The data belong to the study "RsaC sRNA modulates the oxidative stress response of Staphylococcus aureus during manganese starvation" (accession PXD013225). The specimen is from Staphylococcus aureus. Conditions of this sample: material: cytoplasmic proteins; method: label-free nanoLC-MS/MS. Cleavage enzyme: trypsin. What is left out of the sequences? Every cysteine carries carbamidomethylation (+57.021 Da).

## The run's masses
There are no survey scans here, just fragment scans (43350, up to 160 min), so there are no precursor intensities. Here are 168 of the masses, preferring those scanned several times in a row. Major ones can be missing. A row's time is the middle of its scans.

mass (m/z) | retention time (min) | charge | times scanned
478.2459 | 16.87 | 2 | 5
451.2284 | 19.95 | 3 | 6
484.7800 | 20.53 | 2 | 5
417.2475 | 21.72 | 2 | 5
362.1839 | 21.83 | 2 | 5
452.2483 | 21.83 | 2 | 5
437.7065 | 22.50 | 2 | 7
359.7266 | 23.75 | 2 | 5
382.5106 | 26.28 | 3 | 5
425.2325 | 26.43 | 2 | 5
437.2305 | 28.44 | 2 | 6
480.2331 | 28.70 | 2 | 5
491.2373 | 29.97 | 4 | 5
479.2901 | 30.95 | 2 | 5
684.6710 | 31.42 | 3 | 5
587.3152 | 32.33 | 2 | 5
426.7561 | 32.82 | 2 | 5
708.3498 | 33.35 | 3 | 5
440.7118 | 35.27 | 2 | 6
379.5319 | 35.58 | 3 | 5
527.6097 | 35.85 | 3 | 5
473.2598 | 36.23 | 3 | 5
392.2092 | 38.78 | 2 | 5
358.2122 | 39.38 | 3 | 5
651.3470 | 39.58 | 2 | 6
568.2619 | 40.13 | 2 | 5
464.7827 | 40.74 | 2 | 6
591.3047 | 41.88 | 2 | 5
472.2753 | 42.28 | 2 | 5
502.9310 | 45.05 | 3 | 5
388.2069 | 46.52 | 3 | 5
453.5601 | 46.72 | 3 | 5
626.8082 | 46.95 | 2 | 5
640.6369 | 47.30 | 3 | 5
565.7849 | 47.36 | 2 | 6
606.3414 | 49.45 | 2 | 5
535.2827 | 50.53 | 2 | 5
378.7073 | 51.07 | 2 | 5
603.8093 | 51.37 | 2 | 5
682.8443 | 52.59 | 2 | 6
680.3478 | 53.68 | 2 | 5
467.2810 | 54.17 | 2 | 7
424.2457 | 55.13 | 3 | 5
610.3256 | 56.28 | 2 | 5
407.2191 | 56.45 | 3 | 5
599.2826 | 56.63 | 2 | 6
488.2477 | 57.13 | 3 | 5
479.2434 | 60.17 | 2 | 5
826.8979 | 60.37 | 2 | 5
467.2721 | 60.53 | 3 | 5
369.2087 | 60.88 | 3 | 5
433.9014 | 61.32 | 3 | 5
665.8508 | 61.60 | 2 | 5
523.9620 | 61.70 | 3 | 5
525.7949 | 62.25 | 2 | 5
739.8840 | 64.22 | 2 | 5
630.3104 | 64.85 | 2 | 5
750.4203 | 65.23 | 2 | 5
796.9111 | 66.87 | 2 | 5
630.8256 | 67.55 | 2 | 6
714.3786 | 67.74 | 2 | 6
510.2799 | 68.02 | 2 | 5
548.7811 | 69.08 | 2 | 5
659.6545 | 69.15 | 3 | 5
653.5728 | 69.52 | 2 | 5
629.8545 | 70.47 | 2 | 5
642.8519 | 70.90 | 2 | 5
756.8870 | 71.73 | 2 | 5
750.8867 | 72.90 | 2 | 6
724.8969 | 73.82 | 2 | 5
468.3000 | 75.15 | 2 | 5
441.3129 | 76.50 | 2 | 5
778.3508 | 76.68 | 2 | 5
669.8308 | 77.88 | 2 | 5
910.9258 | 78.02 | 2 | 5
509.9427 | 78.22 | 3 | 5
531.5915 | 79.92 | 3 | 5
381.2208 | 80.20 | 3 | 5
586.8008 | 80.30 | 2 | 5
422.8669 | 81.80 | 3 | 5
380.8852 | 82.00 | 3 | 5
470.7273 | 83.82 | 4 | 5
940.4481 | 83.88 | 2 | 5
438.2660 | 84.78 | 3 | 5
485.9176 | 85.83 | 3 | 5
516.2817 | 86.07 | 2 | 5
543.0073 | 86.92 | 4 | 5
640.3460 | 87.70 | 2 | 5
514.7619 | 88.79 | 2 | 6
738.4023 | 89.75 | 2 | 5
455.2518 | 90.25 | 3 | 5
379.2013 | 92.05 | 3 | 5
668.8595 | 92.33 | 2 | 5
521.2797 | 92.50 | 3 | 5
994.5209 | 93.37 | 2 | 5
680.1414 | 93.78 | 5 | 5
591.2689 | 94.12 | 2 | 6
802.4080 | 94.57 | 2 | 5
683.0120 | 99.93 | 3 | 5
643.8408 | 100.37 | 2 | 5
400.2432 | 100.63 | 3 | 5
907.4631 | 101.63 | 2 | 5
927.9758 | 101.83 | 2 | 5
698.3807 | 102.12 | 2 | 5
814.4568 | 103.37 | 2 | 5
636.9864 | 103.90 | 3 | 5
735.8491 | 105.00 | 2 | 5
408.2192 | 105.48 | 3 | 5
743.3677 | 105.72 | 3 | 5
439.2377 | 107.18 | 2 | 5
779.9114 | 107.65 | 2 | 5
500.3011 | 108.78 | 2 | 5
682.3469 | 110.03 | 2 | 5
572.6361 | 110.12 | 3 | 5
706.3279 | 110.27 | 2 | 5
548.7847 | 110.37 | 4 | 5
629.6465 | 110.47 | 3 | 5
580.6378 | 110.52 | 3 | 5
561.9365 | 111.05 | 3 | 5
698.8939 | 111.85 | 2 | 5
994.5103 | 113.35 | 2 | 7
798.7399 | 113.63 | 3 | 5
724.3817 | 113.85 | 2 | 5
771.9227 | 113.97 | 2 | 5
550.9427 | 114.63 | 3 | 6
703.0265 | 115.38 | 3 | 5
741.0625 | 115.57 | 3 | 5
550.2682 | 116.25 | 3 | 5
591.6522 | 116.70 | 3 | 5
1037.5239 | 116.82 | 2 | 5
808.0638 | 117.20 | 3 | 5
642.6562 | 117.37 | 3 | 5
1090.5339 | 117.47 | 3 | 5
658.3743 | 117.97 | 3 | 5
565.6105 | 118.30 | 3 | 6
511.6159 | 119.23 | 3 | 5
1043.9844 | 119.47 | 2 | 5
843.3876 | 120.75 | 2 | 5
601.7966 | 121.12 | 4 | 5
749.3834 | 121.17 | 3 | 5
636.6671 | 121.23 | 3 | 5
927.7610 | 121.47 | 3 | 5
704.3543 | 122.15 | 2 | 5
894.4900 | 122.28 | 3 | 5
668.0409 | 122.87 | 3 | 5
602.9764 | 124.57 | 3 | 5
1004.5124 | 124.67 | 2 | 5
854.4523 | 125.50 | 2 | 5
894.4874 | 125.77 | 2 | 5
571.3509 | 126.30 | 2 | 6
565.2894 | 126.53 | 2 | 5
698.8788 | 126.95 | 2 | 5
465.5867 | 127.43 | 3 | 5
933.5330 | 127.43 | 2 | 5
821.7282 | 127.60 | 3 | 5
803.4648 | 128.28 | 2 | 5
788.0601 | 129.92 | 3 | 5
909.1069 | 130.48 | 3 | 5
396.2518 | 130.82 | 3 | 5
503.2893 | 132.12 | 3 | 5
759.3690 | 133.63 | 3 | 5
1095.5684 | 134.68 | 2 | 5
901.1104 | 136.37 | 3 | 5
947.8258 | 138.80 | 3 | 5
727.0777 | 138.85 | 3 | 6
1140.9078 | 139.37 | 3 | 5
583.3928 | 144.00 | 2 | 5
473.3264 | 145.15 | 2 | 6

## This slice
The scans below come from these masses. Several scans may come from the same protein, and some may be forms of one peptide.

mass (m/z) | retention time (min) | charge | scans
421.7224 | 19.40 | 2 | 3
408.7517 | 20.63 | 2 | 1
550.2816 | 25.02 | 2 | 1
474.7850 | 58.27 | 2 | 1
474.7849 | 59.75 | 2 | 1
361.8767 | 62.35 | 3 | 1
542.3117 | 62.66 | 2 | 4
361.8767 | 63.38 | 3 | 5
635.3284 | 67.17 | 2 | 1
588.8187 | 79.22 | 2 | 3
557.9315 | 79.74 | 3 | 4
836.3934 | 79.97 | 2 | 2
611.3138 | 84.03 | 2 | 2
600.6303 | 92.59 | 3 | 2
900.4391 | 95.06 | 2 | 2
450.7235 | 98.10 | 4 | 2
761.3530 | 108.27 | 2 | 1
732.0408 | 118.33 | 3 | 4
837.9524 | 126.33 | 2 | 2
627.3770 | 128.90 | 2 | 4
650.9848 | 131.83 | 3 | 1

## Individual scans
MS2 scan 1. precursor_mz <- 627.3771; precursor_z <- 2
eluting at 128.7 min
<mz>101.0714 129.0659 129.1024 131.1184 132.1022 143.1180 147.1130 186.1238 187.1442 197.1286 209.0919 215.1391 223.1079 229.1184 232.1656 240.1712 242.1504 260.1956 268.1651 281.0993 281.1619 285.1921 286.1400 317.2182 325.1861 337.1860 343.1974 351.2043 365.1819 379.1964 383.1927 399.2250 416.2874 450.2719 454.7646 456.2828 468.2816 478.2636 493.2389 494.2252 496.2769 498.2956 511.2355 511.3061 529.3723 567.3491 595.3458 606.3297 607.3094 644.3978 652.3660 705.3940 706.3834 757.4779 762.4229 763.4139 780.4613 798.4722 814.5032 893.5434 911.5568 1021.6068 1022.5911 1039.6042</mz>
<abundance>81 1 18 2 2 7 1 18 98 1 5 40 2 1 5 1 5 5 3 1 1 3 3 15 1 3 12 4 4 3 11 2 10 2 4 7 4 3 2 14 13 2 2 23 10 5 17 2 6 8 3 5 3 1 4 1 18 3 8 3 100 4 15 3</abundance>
Candidate sequences: {"TLQPGLDLVGKI": "99%"}
Source protein: Alkyl hydroperoxide reductase C (ahpC, P0A0B5)
Assigned peaks: 101.07 -> immonium Q; 132.10 -> y1+; 186.12 -> internal-GK; 187.14 -> a2+; 197.13 -> b2-H2O+; 215.14 -> b2+; 229.12 -> internal-LD; 242.15 -> internal-LQ; 260.20 -> y2+; 268.17 -> internal-PGL; 285.19 -> internal-VGK; 286.14 -> internal-GLD; 317.22 -> y3+; 325.19 -> b3-H2O+; 343.20 -> b3+; 383.19 -> internal-PGLD; 399.23 -> internal-GLDL; 416.29 -> y4+; 456.28 -> y9++; 496.28 -> internal-PGLDL; 511.31 -> y10-H2O++; 529.37 -> y5+; 595.35 -> internal-PGLDLV; 644.40 -> y6+; 757.48 -> y7+; 814.50 -> y8+; 893.54 -> y9-H2O+; 911.56 -> y9+; 1021.61 -> y10-H2O+; 1022.59 -> y10-NH3+; 1039.60 -> y10+

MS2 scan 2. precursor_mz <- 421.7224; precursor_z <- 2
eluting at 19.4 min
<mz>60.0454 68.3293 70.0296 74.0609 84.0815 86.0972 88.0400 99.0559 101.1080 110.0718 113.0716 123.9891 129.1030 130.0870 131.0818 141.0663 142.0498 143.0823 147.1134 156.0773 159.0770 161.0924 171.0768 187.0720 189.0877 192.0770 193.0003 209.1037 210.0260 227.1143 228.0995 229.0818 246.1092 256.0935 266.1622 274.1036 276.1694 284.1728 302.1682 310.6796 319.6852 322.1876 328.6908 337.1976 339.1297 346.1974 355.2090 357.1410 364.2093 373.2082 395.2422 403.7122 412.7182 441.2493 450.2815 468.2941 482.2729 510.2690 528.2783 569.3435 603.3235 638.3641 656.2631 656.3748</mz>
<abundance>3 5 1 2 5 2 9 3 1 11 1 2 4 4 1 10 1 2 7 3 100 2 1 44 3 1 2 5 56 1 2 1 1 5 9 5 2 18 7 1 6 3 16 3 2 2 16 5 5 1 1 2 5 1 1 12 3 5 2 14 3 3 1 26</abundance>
Candidate sequences: {"DASTLAHK": "99%"}
Source protein: Alkyl hydroperoxide reductase C (ahpC, P0A0B5)
Assigned peaks: 60.05 -> immonium S; 74.06 -> immonium T; 84.08 -> immonium K-NH3; 86.10 -> immonium L/I; 88.04 -> a1+; 101.11 -> immonium K; 110.07 -> immonium H; 129.10 -> y1-H2O+; 130.09 -> y1-NH3+; 147.11 -> y1+; 159.08 -> a2+; 161.09 -> internal-ST-CO; 171.08 -> internal-ST-H2O; 187.07 -> b2+; 189.09 -> internal-ST; 209.10 -> internal-AH; 246.11 -> a3+; 256.09 -> b3-H2O+; 266.16 -> y2-H2O+; 274.10 -> b3+; 276.17 -> y5-H2O++; 284.17 -> y2+; 319.69 -> y6-H2O++; 322.19 -> internal-LAH; 328.69 -> y6++; 337.20 -> y3-H2O+; 355.21 -> y3+; 357.14 -> b4-H2O+; 364.21 -> y7++; 373.21 -> internal-ASTL; 412.72 -> prec-H2O++; 450.28 -> y4-H2O+; 468.29 -> y4+; 569.34 -> y5+; 638.36 -> y6-H2O+; 656.37 -> y6+

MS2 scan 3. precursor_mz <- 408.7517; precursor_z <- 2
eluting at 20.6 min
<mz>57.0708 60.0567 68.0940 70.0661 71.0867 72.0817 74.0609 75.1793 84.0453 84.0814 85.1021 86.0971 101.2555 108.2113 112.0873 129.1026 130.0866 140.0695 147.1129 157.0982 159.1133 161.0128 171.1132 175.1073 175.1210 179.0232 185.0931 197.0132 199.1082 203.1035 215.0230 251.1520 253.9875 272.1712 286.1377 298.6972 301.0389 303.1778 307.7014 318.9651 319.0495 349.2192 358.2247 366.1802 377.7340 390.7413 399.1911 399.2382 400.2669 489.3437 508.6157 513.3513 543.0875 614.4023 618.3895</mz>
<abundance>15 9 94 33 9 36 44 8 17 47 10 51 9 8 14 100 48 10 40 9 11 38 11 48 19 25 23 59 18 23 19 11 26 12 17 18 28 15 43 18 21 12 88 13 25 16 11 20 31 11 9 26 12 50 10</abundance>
Candidate sequences: {"TTTIKPR": "99%"}
Source protein: Fibrinogen-binding protein SdrC (sdrC, A0AAN1ZPJ0)
Assigned peaks: 70.07 -> immonium P; 74.06 -> a1+; 84.08 -> immonium K-NH3; 86.10 -> immonium L/I; 112.09 -> immonium R-NH3; 175.11 -> a2+; 175.12 -> y1+; 185.09 -> b2-H2O+; 203.10 -> b2+; 272.17 -> y2+; 286.14 -> b3-H2O+; 298.70 -> y5-H2O++; 307.70 -> y5++; 349.22 -> y6-H2O++; 358.22 -> y6++; 400.27 -> y3+; 513.35 -> y4+; 614.40 -> y5+

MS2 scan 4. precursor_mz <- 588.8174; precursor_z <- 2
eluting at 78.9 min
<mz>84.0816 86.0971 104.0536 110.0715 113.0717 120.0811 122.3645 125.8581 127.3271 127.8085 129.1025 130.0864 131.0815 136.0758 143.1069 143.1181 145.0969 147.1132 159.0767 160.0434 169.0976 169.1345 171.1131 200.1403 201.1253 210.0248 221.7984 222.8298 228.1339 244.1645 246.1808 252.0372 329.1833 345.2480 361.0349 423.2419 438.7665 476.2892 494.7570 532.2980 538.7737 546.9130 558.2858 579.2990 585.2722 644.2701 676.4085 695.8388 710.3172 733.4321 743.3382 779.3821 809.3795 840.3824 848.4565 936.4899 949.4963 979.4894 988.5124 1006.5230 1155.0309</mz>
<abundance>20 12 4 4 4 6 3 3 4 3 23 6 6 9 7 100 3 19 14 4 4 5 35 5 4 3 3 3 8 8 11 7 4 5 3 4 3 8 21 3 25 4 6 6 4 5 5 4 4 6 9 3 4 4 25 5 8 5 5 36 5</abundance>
Candidate sequences: unassigned

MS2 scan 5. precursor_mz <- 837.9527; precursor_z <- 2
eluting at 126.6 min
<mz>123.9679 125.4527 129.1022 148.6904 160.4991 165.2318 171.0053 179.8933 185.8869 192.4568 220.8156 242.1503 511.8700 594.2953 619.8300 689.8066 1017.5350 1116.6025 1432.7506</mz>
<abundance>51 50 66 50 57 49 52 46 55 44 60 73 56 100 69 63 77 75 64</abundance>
Candidate sequences: no reliable match

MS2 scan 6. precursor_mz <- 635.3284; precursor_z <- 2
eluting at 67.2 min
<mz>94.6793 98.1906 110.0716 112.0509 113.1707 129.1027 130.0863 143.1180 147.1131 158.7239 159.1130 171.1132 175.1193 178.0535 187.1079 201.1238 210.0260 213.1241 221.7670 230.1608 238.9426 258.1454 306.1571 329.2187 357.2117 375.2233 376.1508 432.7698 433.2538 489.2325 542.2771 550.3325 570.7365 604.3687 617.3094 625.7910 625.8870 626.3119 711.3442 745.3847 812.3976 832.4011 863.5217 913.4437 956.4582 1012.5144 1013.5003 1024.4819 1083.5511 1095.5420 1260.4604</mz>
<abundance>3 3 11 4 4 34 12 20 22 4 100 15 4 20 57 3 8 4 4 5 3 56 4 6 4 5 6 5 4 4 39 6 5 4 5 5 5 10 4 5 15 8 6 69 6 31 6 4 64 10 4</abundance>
Candidate sequences: not identified

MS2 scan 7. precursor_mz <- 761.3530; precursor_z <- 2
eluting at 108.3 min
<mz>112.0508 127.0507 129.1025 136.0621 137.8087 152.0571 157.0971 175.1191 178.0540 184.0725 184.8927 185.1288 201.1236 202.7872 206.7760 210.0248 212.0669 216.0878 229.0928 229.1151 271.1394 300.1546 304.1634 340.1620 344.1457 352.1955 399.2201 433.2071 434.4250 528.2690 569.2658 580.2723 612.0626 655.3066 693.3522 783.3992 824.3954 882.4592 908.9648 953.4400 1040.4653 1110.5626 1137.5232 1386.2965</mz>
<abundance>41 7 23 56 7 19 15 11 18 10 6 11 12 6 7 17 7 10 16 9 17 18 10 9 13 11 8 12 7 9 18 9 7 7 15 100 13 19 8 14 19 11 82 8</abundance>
Candidate sequences: {"GVNNPSEMFLEER": "99%"}
Source protein: DNA repair protein RadA (radA, A0A6G4IW38)
Assigned peaks: 129.10 -> a2+; 157.10 -> b2+; 175.12 -> y1+; 271.14 -> b3+; 304.16 -> y2+; 433.21 -> y3+; 569.27 -> b6+; 693.35 -> y5+; 824.40 -> y6+; 953.44 -> y7+; 1040.47 -> y8+; 1137.52 -> y9+

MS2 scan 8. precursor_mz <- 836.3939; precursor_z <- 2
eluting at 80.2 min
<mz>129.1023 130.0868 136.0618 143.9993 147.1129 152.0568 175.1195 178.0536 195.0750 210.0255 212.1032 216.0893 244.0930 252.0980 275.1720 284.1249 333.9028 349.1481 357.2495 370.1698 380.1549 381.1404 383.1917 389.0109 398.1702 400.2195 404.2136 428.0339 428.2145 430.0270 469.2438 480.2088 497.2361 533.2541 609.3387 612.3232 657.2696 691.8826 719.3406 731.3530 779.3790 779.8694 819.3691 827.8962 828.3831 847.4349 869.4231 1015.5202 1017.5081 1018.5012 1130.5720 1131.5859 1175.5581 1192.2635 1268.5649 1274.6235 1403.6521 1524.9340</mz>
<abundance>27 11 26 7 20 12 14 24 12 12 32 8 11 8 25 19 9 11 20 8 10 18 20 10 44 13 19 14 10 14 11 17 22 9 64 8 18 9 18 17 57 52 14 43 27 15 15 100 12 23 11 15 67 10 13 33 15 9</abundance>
Candidate sequences: {"NPGEVCPAKWEEGAK": "99%"}
Source protein: Alkyl hydroperoxide reductase C (ahpC, P0A0B5)
Assigned peaks: 129.10 -> y1-H2O+; 130.09 -> y1-NH3+; 147.11 -> y1+; 195.08 -> b2-NH3+; 212.10 -> b2+; 252.10 -> b3-NH3+; 275.17 -> y3+; 284.12 -> internal-PGE; 370.17 -> a4+; 380.15 -> b4-H2O+; 381.14 -> b4-NH3+; 383.19 -> internal-PGEV; 398.17 -> b4+; 404.21 -> y4+; 469.24 -> a5+; 480.21 -> b5-NH3+; 497.24 -> b5+; 533.25 -> y5+; 657.27 -> b6+; 719.34 -> y6+; 779.38 -> y14++; 827.90 -> prec-NH3++; 847.43 -> y7+; 1015.52 -> y9+; 1175.56 -> y10+; 1268.56 -> b11+; 1274.62 -> y11+; 1403.65 -> y12+

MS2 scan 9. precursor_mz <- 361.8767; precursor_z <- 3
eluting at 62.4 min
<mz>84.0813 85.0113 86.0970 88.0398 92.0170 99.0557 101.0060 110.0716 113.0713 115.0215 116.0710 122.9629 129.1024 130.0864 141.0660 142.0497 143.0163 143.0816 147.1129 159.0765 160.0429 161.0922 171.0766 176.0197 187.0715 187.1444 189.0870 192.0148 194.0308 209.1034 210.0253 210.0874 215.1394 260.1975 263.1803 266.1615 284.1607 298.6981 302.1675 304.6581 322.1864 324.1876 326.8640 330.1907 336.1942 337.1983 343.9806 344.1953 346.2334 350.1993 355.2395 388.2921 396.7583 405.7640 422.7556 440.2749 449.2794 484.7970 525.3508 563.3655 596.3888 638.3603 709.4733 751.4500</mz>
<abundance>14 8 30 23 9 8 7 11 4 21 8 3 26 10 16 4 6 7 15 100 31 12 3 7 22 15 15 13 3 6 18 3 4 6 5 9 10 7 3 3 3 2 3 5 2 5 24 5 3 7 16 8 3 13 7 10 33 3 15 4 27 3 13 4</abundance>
Relative to scan 2, this peptide measures about 241.18 Da heavier. Shared peaks include that scan's b2+ and y1+. Shifted by that mass, divided by the ion's charge: scan 2's y2+ to 525.35 (y4+ here), y3+ to 596.39 (y5+ here), y4+ to 709.47 (y6+ here), y6++ to 449.28 (y8++ here), y7++ to 484.80 (y9++ here).
Candidate sequences: {"DASTLAHKIK": "99%"}
Source protein: Alkyl hydroperoxide reductase C (ahpC, P0A0B5)
Assigned peaks: 84.08 -> immonium K-NH3; 86.10 -> immonium L/I; 88.04 -> a1+; 110.07 -> immonium H; 129.10 -> y1-H2O+; 130.09 -> y1-NH3+; 147.11 -> y1+; 159.08 -> a2+; 161.09 -> internal-ST-CO; 171.08 -> internal-ST-H2O; 187.07 -> b2+; 187.14 -> internal-TL-CO; 189.09 -> internal-ST; 209.10 -> internal-AH; 215.14 -> internal-TL; 260.20 -> y2+; 263.18 -> y4++; 266.16 -> internal-HK; 298.70 -> y5++; 322.19 -> internal-LAH; 337.20 -> internal-AHK; 355.24 -> y6++; 388.29 -> y3+; 396.76 -> y7-H2O++; 405.76 -> y7++; 440.27 -> y8-H2O++; 449.28 -> y8++; 484.80 -> y9++; 525.35 -> y4+; 596.39 -> y5+; 709.47 -> y6+

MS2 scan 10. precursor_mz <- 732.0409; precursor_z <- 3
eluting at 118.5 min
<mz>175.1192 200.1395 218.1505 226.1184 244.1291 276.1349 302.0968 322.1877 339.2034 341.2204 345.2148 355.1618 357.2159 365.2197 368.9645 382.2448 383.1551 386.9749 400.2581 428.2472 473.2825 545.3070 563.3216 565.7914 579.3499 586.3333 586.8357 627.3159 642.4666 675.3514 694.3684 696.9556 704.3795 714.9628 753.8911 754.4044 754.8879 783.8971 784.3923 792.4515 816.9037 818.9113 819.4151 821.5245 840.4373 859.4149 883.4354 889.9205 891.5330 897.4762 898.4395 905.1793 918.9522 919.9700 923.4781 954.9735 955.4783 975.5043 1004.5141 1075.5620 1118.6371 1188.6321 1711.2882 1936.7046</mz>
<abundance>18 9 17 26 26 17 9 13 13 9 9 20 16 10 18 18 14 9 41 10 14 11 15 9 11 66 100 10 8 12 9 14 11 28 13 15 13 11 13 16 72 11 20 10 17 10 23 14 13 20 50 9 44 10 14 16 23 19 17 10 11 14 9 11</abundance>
Candidate sequences: no peptide assigned

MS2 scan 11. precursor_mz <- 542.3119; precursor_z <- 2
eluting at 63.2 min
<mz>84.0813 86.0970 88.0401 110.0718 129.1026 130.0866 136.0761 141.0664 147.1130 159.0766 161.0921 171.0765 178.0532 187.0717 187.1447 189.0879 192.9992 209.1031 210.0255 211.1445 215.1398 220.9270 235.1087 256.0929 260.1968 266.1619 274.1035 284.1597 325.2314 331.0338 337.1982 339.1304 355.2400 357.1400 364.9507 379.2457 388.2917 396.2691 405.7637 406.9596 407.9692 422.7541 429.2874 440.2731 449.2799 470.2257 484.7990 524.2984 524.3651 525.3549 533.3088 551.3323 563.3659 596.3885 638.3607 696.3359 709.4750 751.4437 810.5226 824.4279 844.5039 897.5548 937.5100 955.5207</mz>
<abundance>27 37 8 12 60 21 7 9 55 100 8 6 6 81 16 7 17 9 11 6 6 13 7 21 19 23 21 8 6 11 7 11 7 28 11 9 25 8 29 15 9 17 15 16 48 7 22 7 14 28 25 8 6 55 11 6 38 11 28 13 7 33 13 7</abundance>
Same neutral mass as scan 9, at another charge. Recurring here: that scan's y3+, y4+, y5+, y6+, y6++, y7++, y8++ and y9++.
Candidate sequences: {"DASTLAHKIK": "99%"}
Source protein: Alkyl hydroperoxide reductase C (ahpC, P0A0B5)
Assigned peaks: 84.08 -> immonium K-NH3; 86.10 -> immonium L/I; 88.04 -> a1+; 110.07 -> immonium H; 129.10 -> y1-H2O+; 130.09 -> y1-NH3+; 147.11 -> y1+; 159.08 -> a2+; 161.09 -> internal-ST-CO; 171.08 -> internal-ST-H2O; 187.07 -> b2+; 187.14 -> internal-TL-CO; 189.09 -> internal-ST; 209.10 -> internal-AH; 215.14 -> internal-TL; 256.09 -> b3-H2O+; 260.20 -> y2+; 266.16 -> internal-HK; 274.10 -> b3+; 337.20 -> internal-AHK; 355.24 -> y6++; 357.14 -> b4-H2O+; 379.25 -> internal-HKI; 388.29 -> y3+; 405.76 -> y7++; 440.27 -> y8-H2O++; 449.28 -> y8++; 470.23 -> b5-H2O+; 484.80 -> y9++; 525.35 -> y4+; 533.31 -> prec-H2O++; 596.39 -> y5+; 696.34 -> b7+; 709.48 -> y6+; 810.52 -> y7+; 824.43 -> b8+; 897.55 -> y8+; 937.51 -> b9+

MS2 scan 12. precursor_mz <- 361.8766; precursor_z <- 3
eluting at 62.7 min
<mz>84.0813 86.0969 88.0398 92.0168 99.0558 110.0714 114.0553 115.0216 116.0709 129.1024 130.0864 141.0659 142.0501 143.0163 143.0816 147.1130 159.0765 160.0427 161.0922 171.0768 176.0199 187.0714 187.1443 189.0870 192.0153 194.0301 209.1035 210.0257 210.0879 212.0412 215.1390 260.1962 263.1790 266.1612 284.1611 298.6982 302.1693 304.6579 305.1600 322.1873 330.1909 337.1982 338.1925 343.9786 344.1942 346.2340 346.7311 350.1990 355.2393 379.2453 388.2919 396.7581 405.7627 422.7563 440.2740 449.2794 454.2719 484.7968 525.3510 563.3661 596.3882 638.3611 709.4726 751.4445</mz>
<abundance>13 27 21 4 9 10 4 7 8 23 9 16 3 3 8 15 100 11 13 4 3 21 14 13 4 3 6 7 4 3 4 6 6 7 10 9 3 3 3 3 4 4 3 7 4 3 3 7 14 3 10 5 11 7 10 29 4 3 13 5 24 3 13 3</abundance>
The same precursor as scan 9 and at about the same time. The peaks in common include scan 9's y4++, y5+, y5++, y6+, y6++, y7++, y8++ and y9++.
Candidate sequences: {"DASTLAHKIK": "99%"}
Source protein: Alkyl hydroperoxide reductase C (ahpC, P0A0B5)
Assigned peaks: 84.08 -> immonium K-NH3; 86.10 -> immonium L/I; 88.04 -> a1+; 110.07 -> immonium H; 129.10 -> y1-H2O+; 130.09 -> y1-NH3+; 147.11 -> y1+; 159.08 -> a2+; 161.09 -> internal-ST-CO; 171.08 -> internal-ST-H2O; 187.07 -> b2+; 187.14 -> internal-TL-CO; 189.09 -> internal-ST; 209.10 -> internal-AH; 215.14 -> internal-TL; 260.20 -> y2+; 263.18 -> y4++; 266.16 -> internal-HK; 284.16 -> internal-STL-H2O; 298.70 -> y5++; 302.17 -> internal-STL; 322.19 -> internal-LAH; 337.20 -> internal-AHK; 355.24 -> y6++; 379.25 -> internal-HKI; 388.29 -> y3+; 396.76 -> y7-H2O++; 405.76 -> y7++; 440.27 -> y8-H2O++; 449.28 -> y8++; 484.80 -> y9++; 525.35 -> y4+; 596.39 -> y5+; 709.47 -> y6+

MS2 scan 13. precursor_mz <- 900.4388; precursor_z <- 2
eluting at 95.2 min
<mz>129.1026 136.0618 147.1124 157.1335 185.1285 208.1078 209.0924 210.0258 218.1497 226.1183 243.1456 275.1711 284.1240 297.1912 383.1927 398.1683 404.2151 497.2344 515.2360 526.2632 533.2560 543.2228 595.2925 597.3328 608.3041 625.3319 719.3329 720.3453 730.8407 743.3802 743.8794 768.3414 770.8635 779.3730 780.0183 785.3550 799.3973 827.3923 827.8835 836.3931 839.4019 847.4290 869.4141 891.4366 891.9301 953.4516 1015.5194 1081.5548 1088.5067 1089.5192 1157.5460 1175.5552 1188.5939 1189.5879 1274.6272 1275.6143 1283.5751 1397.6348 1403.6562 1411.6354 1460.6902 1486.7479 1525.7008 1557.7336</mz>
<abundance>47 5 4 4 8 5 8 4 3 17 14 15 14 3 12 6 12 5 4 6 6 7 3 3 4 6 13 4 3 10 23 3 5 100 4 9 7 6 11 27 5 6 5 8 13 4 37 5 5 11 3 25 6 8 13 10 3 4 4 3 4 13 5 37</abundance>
Compared with scan 8, the neutral mass is about 128.09 Da heavier. Recurring here: scan 8's y5+, y6+, y7+, y9+, y10+, y11+, y12+ and y14++. Moved by the same mass: scan 8's b4+ to 526.26 (b5+ here), b5+ to 625.33 (b6+ here), b6+ to 785.36 (b7+ here).
Candidate sequences: {"KNPGEVCPAKWEEGAK": "99%"}
Source protein: Alkyl hydroperoxide reductase C (ahpC, P0A0B5)
Assigned peaks: 129.10 -> y1-H2O+; 147.11 -> y1+; 218.15 -> y2+; 226.12 -> b2-NH3+; 243.15 -> b2+; 275.17 -> y3+; 284.12 -> internal-PGE; 297.19 -> internal-PAK; 383.19 -> internal-PGEV; 398.17 -> internal-NPGE; 404.22 -> y4+; 515.24 -> y5-H2O+; 526.26 -> b5+; 533.26 -> y5+; 543.22 -> internal-PGEVC; 597.33 -> a6+; 608.30 -> b6-NH3+; 625.33 -> b6+; 719.33 -> y6+; 730.84 -> y13++; 768.34 -> b7-NH3+; 770.86 -> y14-NH3++; 779.37 -> y14++; 785.36 -> b7+; 827.39 -> b15++; 827.88 -> y15-NH3++; 836.39 -> y15++; 847.43 -> y7+; 891.44 -> prec-H2O++; 891.93 -> prec-NH3++; 953.45 -> b9+; 1015.52 -> y9+; 1081.55 -> b10+; 1157.55 -> y10-H2O+; 1175.56 -> y10+; 1274.63 -> y11+; 1403.66 -> y12+; 1460.69 -> y13+; 1525.70 -> b13+; 1557.73 -> y14+

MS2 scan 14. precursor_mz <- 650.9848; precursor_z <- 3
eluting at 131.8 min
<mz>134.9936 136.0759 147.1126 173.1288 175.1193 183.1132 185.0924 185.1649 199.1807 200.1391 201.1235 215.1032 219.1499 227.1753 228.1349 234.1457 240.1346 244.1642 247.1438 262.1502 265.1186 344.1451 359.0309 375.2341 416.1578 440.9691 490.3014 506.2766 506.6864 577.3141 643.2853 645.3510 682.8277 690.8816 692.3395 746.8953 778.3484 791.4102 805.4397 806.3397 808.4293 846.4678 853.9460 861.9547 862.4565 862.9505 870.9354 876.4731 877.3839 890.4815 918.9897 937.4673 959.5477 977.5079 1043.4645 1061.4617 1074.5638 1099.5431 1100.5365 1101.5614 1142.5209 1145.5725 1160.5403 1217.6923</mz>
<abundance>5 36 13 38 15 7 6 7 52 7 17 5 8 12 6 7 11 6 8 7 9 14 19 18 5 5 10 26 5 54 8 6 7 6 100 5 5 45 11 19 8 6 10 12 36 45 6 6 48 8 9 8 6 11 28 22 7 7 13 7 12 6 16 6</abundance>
Candidate sequences: unassigned

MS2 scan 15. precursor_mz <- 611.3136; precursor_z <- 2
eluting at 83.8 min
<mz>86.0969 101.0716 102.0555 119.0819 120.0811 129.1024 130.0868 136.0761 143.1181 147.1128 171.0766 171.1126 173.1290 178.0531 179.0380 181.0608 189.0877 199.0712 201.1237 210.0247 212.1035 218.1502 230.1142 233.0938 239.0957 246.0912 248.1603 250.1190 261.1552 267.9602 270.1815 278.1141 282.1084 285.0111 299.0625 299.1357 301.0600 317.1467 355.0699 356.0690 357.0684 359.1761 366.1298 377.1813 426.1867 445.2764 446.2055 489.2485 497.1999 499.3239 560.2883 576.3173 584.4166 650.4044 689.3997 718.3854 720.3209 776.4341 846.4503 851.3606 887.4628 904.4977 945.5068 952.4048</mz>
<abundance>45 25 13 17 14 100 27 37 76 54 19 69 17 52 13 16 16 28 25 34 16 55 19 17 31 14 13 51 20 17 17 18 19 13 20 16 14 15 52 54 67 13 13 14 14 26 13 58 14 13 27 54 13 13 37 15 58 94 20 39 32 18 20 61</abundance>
Candidate sequences: {"ESTQSLMNIAK": "99%"}
Source protein: DNA repair protein RadA (radA, A0A6G4IW38)
Assigned peaks: 86.10 -> immonium L/I; 101.07 -> immonium Q; 102.06 -> a1+; 129.10 -> y1-H2O+; 130.09 -> y1-NH3+; 147.11 -> y1+; 189.09 -> a2+; 199.07 -> b2-H2O+; 201.12 -> y2-NH3+; 218.15 -> y2+; 299.14 -> internal-STQ-H2O; 317.15 -> internal-STQ; 359.18 -> internal-LMN; 445.28 -> y4+; 446.21 -> internal-SLMN; 576.32 -> y5+; 689.40 -> y6+; 776.43 -> y7+; 887.46 -> y8-NH3+; 904.50 -> y8+
Probable second peptide in the scan: GIVTMCAPMGGK, charge 2, m/z 611.29; its peaks: 171.11 -> b2+; 261.16 -> y3+; 270.18 -> b3+; 489.25 -> y5+; 560.29 -> y6+; 720.32 -> y7+; 851.36 -> y8+; 952.40 -> y9+

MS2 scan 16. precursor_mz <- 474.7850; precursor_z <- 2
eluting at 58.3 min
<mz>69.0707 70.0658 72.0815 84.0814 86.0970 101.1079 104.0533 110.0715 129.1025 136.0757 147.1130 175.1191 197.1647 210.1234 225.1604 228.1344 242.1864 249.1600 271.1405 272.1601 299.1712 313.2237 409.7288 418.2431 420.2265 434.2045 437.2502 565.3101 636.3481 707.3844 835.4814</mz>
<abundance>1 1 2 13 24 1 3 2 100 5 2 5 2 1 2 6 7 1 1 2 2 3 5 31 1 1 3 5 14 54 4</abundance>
Candidate sequences: {"IKAAQYVR": "99%"}
Source protein: Alkyl hydroperoxide reductase C (ahpC, P0A0B5)
Assigned peaks: 72.08 -> immonium V; 84.08 -> immonium K-NH3; 86.10 -> immonium L/I; 101.11 -> immonium K; 136.08 -> immonium Y; 175.12 -> y1+; 225.16 -> b2-NH3+; 242.19 -> b2+; 271.14 -> internal-AAQ; 313.22 -> b3+; 409.73 -> y7-NH3++; 418.24 -> y7++; 420.23 -> y3-NH3+; 434.20 -> internal-AAQY; 437.25 -> y3+; 565.31 -> y4+; 636.35 -> y5+; 707.38 -> y6+; 835.48 -> y7+

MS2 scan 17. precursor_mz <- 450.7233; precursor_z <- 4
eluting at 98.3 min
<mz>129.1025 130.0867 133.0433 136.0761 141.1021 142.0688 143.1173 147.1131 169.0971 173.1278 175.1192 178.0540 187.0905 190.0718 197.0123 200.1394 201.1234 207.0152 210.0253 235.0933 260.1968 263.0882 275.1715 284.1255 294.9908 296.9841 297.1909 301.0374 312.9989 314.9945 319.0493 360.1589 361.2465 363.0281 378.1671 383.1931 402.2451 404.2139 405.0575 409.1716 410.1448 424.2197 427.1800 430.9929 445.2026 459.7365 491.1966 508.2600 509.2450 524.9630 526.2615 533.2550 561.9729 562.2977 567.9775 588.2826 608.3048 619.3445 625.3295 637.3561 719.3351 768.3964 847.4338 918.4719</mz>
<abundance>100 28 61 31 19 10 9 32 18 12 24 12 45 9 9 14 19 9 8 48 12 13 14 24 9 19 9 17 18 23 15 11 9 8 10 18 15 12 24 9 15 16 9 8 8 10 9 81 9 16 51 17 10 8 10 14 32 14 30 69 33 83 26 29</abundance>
The same neutral mass as scan 13, at another charge, but 3 min later. The peaks in common include scan 13's b5+, b6+, y1+, y3+, y4+, y5+, y6+ and y7+.
Candidate sequences: {"KNPGEVCPAKWEEGAK": "99%"}
Source protein: Alkyl hydroperoxide reductase C (ahpC, P0A0B5)
Assigned peaks: 129.10 -> y1-H2O+; 130.09 -> y1-NH3+; 133.04 -> immonium C(cam); 147.11 -> y1+; 200.14 -> y2-H2O+; 201.12 -> y2-NH3+; 275.17 -> y3+; 284.13 -> internal-PGE; 297.19 -> internal-PAK; 383.19 -> internal-PGEV; 404.21 -> y4+; 424.22 -> y7++; 459.74 -> y8++; 508.26 -> y9++; 509.25 -> b13+++; 526.26 -> b5+; 533.26 -> y5+; 588.28 -> y10++; 608.30 -> b6-NH3+; 625.33 -> b6+; 719.34 -> y6+; 847.43 -> y7+; 918.47 -> y8+

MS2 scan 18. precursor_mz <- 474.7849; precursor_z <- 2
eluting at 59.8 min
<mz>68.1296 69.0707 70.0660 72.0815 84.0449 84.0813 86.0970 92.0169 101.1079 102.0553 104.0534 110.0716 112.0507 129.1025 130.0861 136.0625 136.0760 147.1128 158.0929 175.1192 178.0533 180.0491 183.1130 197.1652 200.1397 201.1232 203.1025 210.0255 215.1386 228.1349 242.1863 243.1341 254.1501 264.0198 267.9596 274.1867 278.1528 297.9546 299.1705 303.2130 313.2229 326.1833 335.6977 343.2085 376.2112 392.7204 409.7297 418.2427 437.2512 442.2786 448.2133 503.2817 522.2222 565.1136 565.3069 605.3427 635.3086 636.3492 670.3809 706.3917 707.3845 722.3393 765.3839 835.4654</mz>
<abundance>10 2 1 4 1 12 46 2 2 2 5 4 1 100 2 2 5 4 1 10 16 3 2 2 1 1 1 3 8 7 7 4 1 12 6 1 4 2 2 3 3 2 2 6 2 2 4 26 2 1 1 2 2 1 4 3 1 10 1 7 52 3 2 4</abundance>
The same precursor as scan 16. Shared peaks include that scan's b2+, b3+, y1+, y3+, y4+, y5+, y6+ and y7++.
Candidate sequences: {"IKAAQYVR": "99%"}
Source protein: Alkyl hydroperoxide reductase C (ahpC, P0A0B5)
Assigned peaks: 72.08 -> immonium V; 84.04 -> immonium Q-NH3; 84.08 -> immonium K-NH3; 86.10 -> immonium L/I; 101.11 -> immonium K; 136.08 -> immonium Y; 158.09 -> y1-NH3+; 175.12 -> y1+; 200.14 -> internal-KA; 242.19 -> b2+; 274.19 -> y2+; 313.22 -> b3+; 409.73 -> y7-NH3++; 418.24 -> y7++; 437.25 -> y3+; 565.31 -> y4+; 636.35 -> y5+; 707.38 -> y6+

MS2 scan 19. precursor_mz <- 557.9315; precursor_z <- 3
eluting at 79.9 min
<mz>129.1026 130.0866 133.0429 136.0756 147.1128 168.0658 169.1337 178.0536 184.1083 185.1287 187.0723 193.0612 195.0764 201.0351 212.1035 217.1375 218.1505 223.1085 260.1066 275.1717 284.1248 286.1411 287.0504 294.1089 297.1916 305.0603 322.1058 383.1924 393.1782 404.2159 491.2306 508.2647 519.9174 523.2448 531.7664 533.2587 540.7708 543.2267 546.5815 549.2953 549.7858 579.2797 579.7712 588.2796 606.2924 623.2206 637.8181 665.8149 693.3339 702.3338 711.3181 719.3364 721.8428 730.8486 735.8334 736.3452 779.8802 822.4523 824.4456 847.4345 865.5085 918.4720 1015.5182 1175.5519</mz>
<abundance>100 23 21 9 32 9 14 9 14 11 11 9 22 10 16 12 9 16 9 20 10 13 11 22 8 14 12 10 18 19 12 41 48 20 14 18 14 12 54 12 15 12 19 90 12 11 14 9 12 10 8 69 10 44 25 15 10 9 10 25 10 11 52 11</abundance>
The same neutral mass as scan 8, at another charge and at about the same time. Shared peaks include scan 8's y1+, y3+, y4+, y5+, y6+, y7+, y9+ and y10+.
Candidate sequences: {"NPGEVCPAKWEEGAK": "99%"}
Source protein: Alkyl hydroperoxide reductase C (ahpC, P0A0B5)
Assigned peaks: 129.10 -> y1-H2O+; 130.09 -> y1-NH3+; 133.04 -> immonium C(cam); 147.11 -> y1+; 184.11 -> a2+; 187.07 -> internal-GE; 195.08 -> b2-NH3+; 212.10 -> b2+; 218.15 -> y2+; 260.11 -> internal-VC; 275.17 -> y3+; 284.12 -> internal-PGE; 286.14 -> internal-GEV; 297.19 -> internal-PAK; 383.19 -> internal-PGEV; 404.22 -> y4+; 508.26 -> y9++; 519.92 -> y14+++; 533.26 -> y5+; 543.23 -> internal-PGEVC; 579.28 -> y10-H2O++; 579.77 -> y10-NH3++; 588.28 -> y10++; 637.82 -> y11++; 693.33 -> y12-H2O++; 702.33 -> y12++; 719.34 -> y6+; 721.84 -> y13-H2O++; 730.85 -> y13++; 847.43 -> y7+; 918.47 -> y8+; 1015.52 -> y9+; 1175.55 -> y10+

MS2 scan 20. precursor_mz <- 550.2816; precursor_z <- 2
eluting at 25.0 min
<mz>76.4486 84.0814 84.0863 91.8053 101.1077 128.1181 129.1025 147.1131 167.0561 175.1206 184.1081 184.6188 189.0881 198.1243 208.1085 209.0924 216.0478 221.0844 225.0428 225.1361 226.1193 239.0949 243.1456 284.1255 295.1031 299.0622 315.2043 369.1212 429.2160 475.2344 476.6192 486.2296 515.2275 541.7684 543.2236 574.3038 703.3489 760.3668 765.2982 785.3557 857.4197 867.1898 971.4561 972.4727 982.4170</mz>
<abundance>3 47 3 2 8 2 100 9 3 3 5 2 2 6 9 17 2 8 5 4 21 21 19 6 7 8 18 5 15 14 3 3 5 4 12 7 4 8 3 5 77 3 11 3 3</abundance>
Compared with scan 13, the neutral mass is about 700.31 Da lighter. Recurring here: scan 13's b2+, b7+ and y1+. Moved by the same mass: scan 13's y9+ to 315.20 (y3+ here), y10+ to 475.23 (y4+ here), y11+ to 574.30 (y5+ here), y12+ to 703.35 (y6+ here), y13+ to 760.37 (y7+ here).
Candidate sequences: {"KNPGEVCPAK": "99%"}
Source protein: Alkyl hydroperoxide reductase C (ahpC, P0A0B5)
Assigned peaks: 84.08 -> immonium K-NH3; 101.11 -> a1+; 129.10 -> y1-H2O+; 147.11 -> y1+; 225.14 -> b2-H2O+; 226.12 -> b2-NH3+; 243.15 -> b2+; 284.13 -> internal-PGE; 315.20 -> y3+; 429.22 -> y8++; 475.23 -> y4+; 486.23 -> y9++; 541.77 -> prec-NH3++; 543.22 -> internal-PGEVC; 574.30 -> y5+; 703.35 -> y6+; 760.37 -> y7+; 785.36 -> b7+; 857.42 -> y8+; 971.46 -> y9+

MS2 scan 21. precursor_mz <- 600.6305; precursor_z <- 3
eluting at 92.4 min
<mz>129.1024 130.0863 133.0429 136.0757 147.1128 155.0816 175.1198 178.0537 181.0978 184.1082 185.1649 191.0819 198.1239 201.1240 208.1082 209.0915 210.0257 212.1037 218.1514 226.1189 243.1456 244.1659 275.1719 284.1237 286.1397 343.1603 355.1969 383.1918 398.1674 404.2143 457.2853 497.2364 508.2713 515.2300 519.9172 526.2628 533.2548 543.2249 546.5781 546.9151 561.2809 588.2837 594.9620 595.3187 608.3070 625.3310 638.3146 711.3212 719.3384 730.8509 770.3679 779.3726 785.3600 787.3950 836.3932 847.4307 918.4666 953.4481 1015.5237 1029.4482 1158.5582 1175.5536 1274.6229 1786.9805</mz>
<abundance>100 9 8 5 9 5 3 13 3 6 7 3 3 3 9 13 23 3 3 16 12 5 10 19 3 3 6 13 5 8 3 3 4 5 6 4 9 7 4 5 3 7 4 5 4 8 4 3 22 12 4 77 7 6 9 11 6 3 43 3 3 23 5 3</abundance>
Same neutral mass as scan 17, in a different charge state, but 6 min earlier. Recurring here: that scan's y1+, y3+, y4+, y5+, y6+, y7+, y8+ and y10++.
Candidate sequences: {"KNPGEVCPAKWEEGAK": "99%"}
Source protein: Alkyl hydroperoxide reductase C (ahpC, P0A0B5)
Assigned peaks: 129.10 -> y1-H2O+; 130.09 -> y1-NH3+; 133.04 -> immonium C(cam); 147.11 -> y1+; 155.08 -> internal-PG; 184.11 -> internal-NP-CO; 201.12 -> y2-NH3+; 212.10 -> internal-NP; 218.15 -> y2+; 226.12 -> b2-NH3+; 243.15 -> b2+; 275.17 -> y3+; 284.12 -> internal-PGE; 286.14 -> internal-GEV; 383.19 -> internal-PGEV; 398.17 -> internal-NPGE; 404.21 -> y4+; 519.92 -> y14+++; 526.26 -> b5+; 533.25 -> y5+; 543.22 -> internal-PGEVC; 588.28 -> y10++; 594.96 -> prec-NH3+++; 608.31 -> b6-NH3+; 625.33 -> b6+; 719.34 -> y6+; 730.85 -> y13++; 770.37 -> y14-H2O++; 779.37 -> y14++; 785.36 -> b7+; 836.39 -> y15++; 847.43 -> y7+; 918.47 -> y8+; 953.45 -> b9+; 1015.52 -> y9+; 1175.55 -> y10+; 1274.62 -> y11+

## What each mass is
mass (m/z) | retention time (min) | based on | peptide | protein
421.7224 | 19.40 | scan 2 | DASTLAHK | ahpC
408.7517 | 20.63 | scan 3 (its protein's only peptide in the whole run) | TTTIKPR | sdrC (rests on one peptide)
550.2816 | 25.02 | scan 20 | KNPGEVCPAK | ahpC
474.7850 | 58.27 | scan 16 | IKAAQYVR | ahpC
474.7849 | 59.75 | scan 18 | IKAAQYVR | ahpC
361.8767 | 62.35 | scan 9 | DASTLAHKIK | ahpC
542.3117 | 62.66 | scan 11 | DASTLAHKIK | ahpC
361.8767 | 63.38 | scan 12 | DASTLAHKIK | ahpC
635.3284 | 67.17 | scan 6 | not assigned | -
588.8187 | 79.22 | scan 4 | not assigned | -
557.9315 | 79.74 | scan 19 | NPGEVCPAKWEEGAK | ahpC
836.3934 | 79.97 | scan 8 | NPGEVCPAKWEEGAK | ahpC
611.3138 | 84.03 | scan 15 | ESTQSLMNIAK | radA
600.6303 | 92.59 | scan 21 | KNPGEVCPAKWEEGAK | ahpC
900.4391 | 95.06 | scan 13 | KNPGEVCPAKWEEGAK | ahpC
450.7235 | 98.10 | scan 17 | KNPGEVCPAKWEEGAK | ahpC
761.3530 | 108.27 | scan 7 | GVNNPSEMFLEER | radA
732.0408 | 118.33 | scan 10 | not assigned | -
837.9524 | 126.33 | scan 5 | not assigned | -
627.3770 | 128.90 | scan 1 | TLQPGLDLVGKI | ahpC
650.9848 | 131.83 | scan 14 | not assigned | -

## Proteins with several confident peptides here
- Scans 1, 2, 8, 9, 11, 12, 13, 16, 17, 18, 19, 20 and 21: 7 peptides of Alkyl hydroperoxide reductase C (ahpC, P0A0B5). These scans cover residues 146-189 of its 189 residues.
- Scans 7 and 15: 2 peptides of DNA repair protein RadA (radA, A0A6G4IW38). These scans cover residues 192-202 and 272-284 of its 454 residues.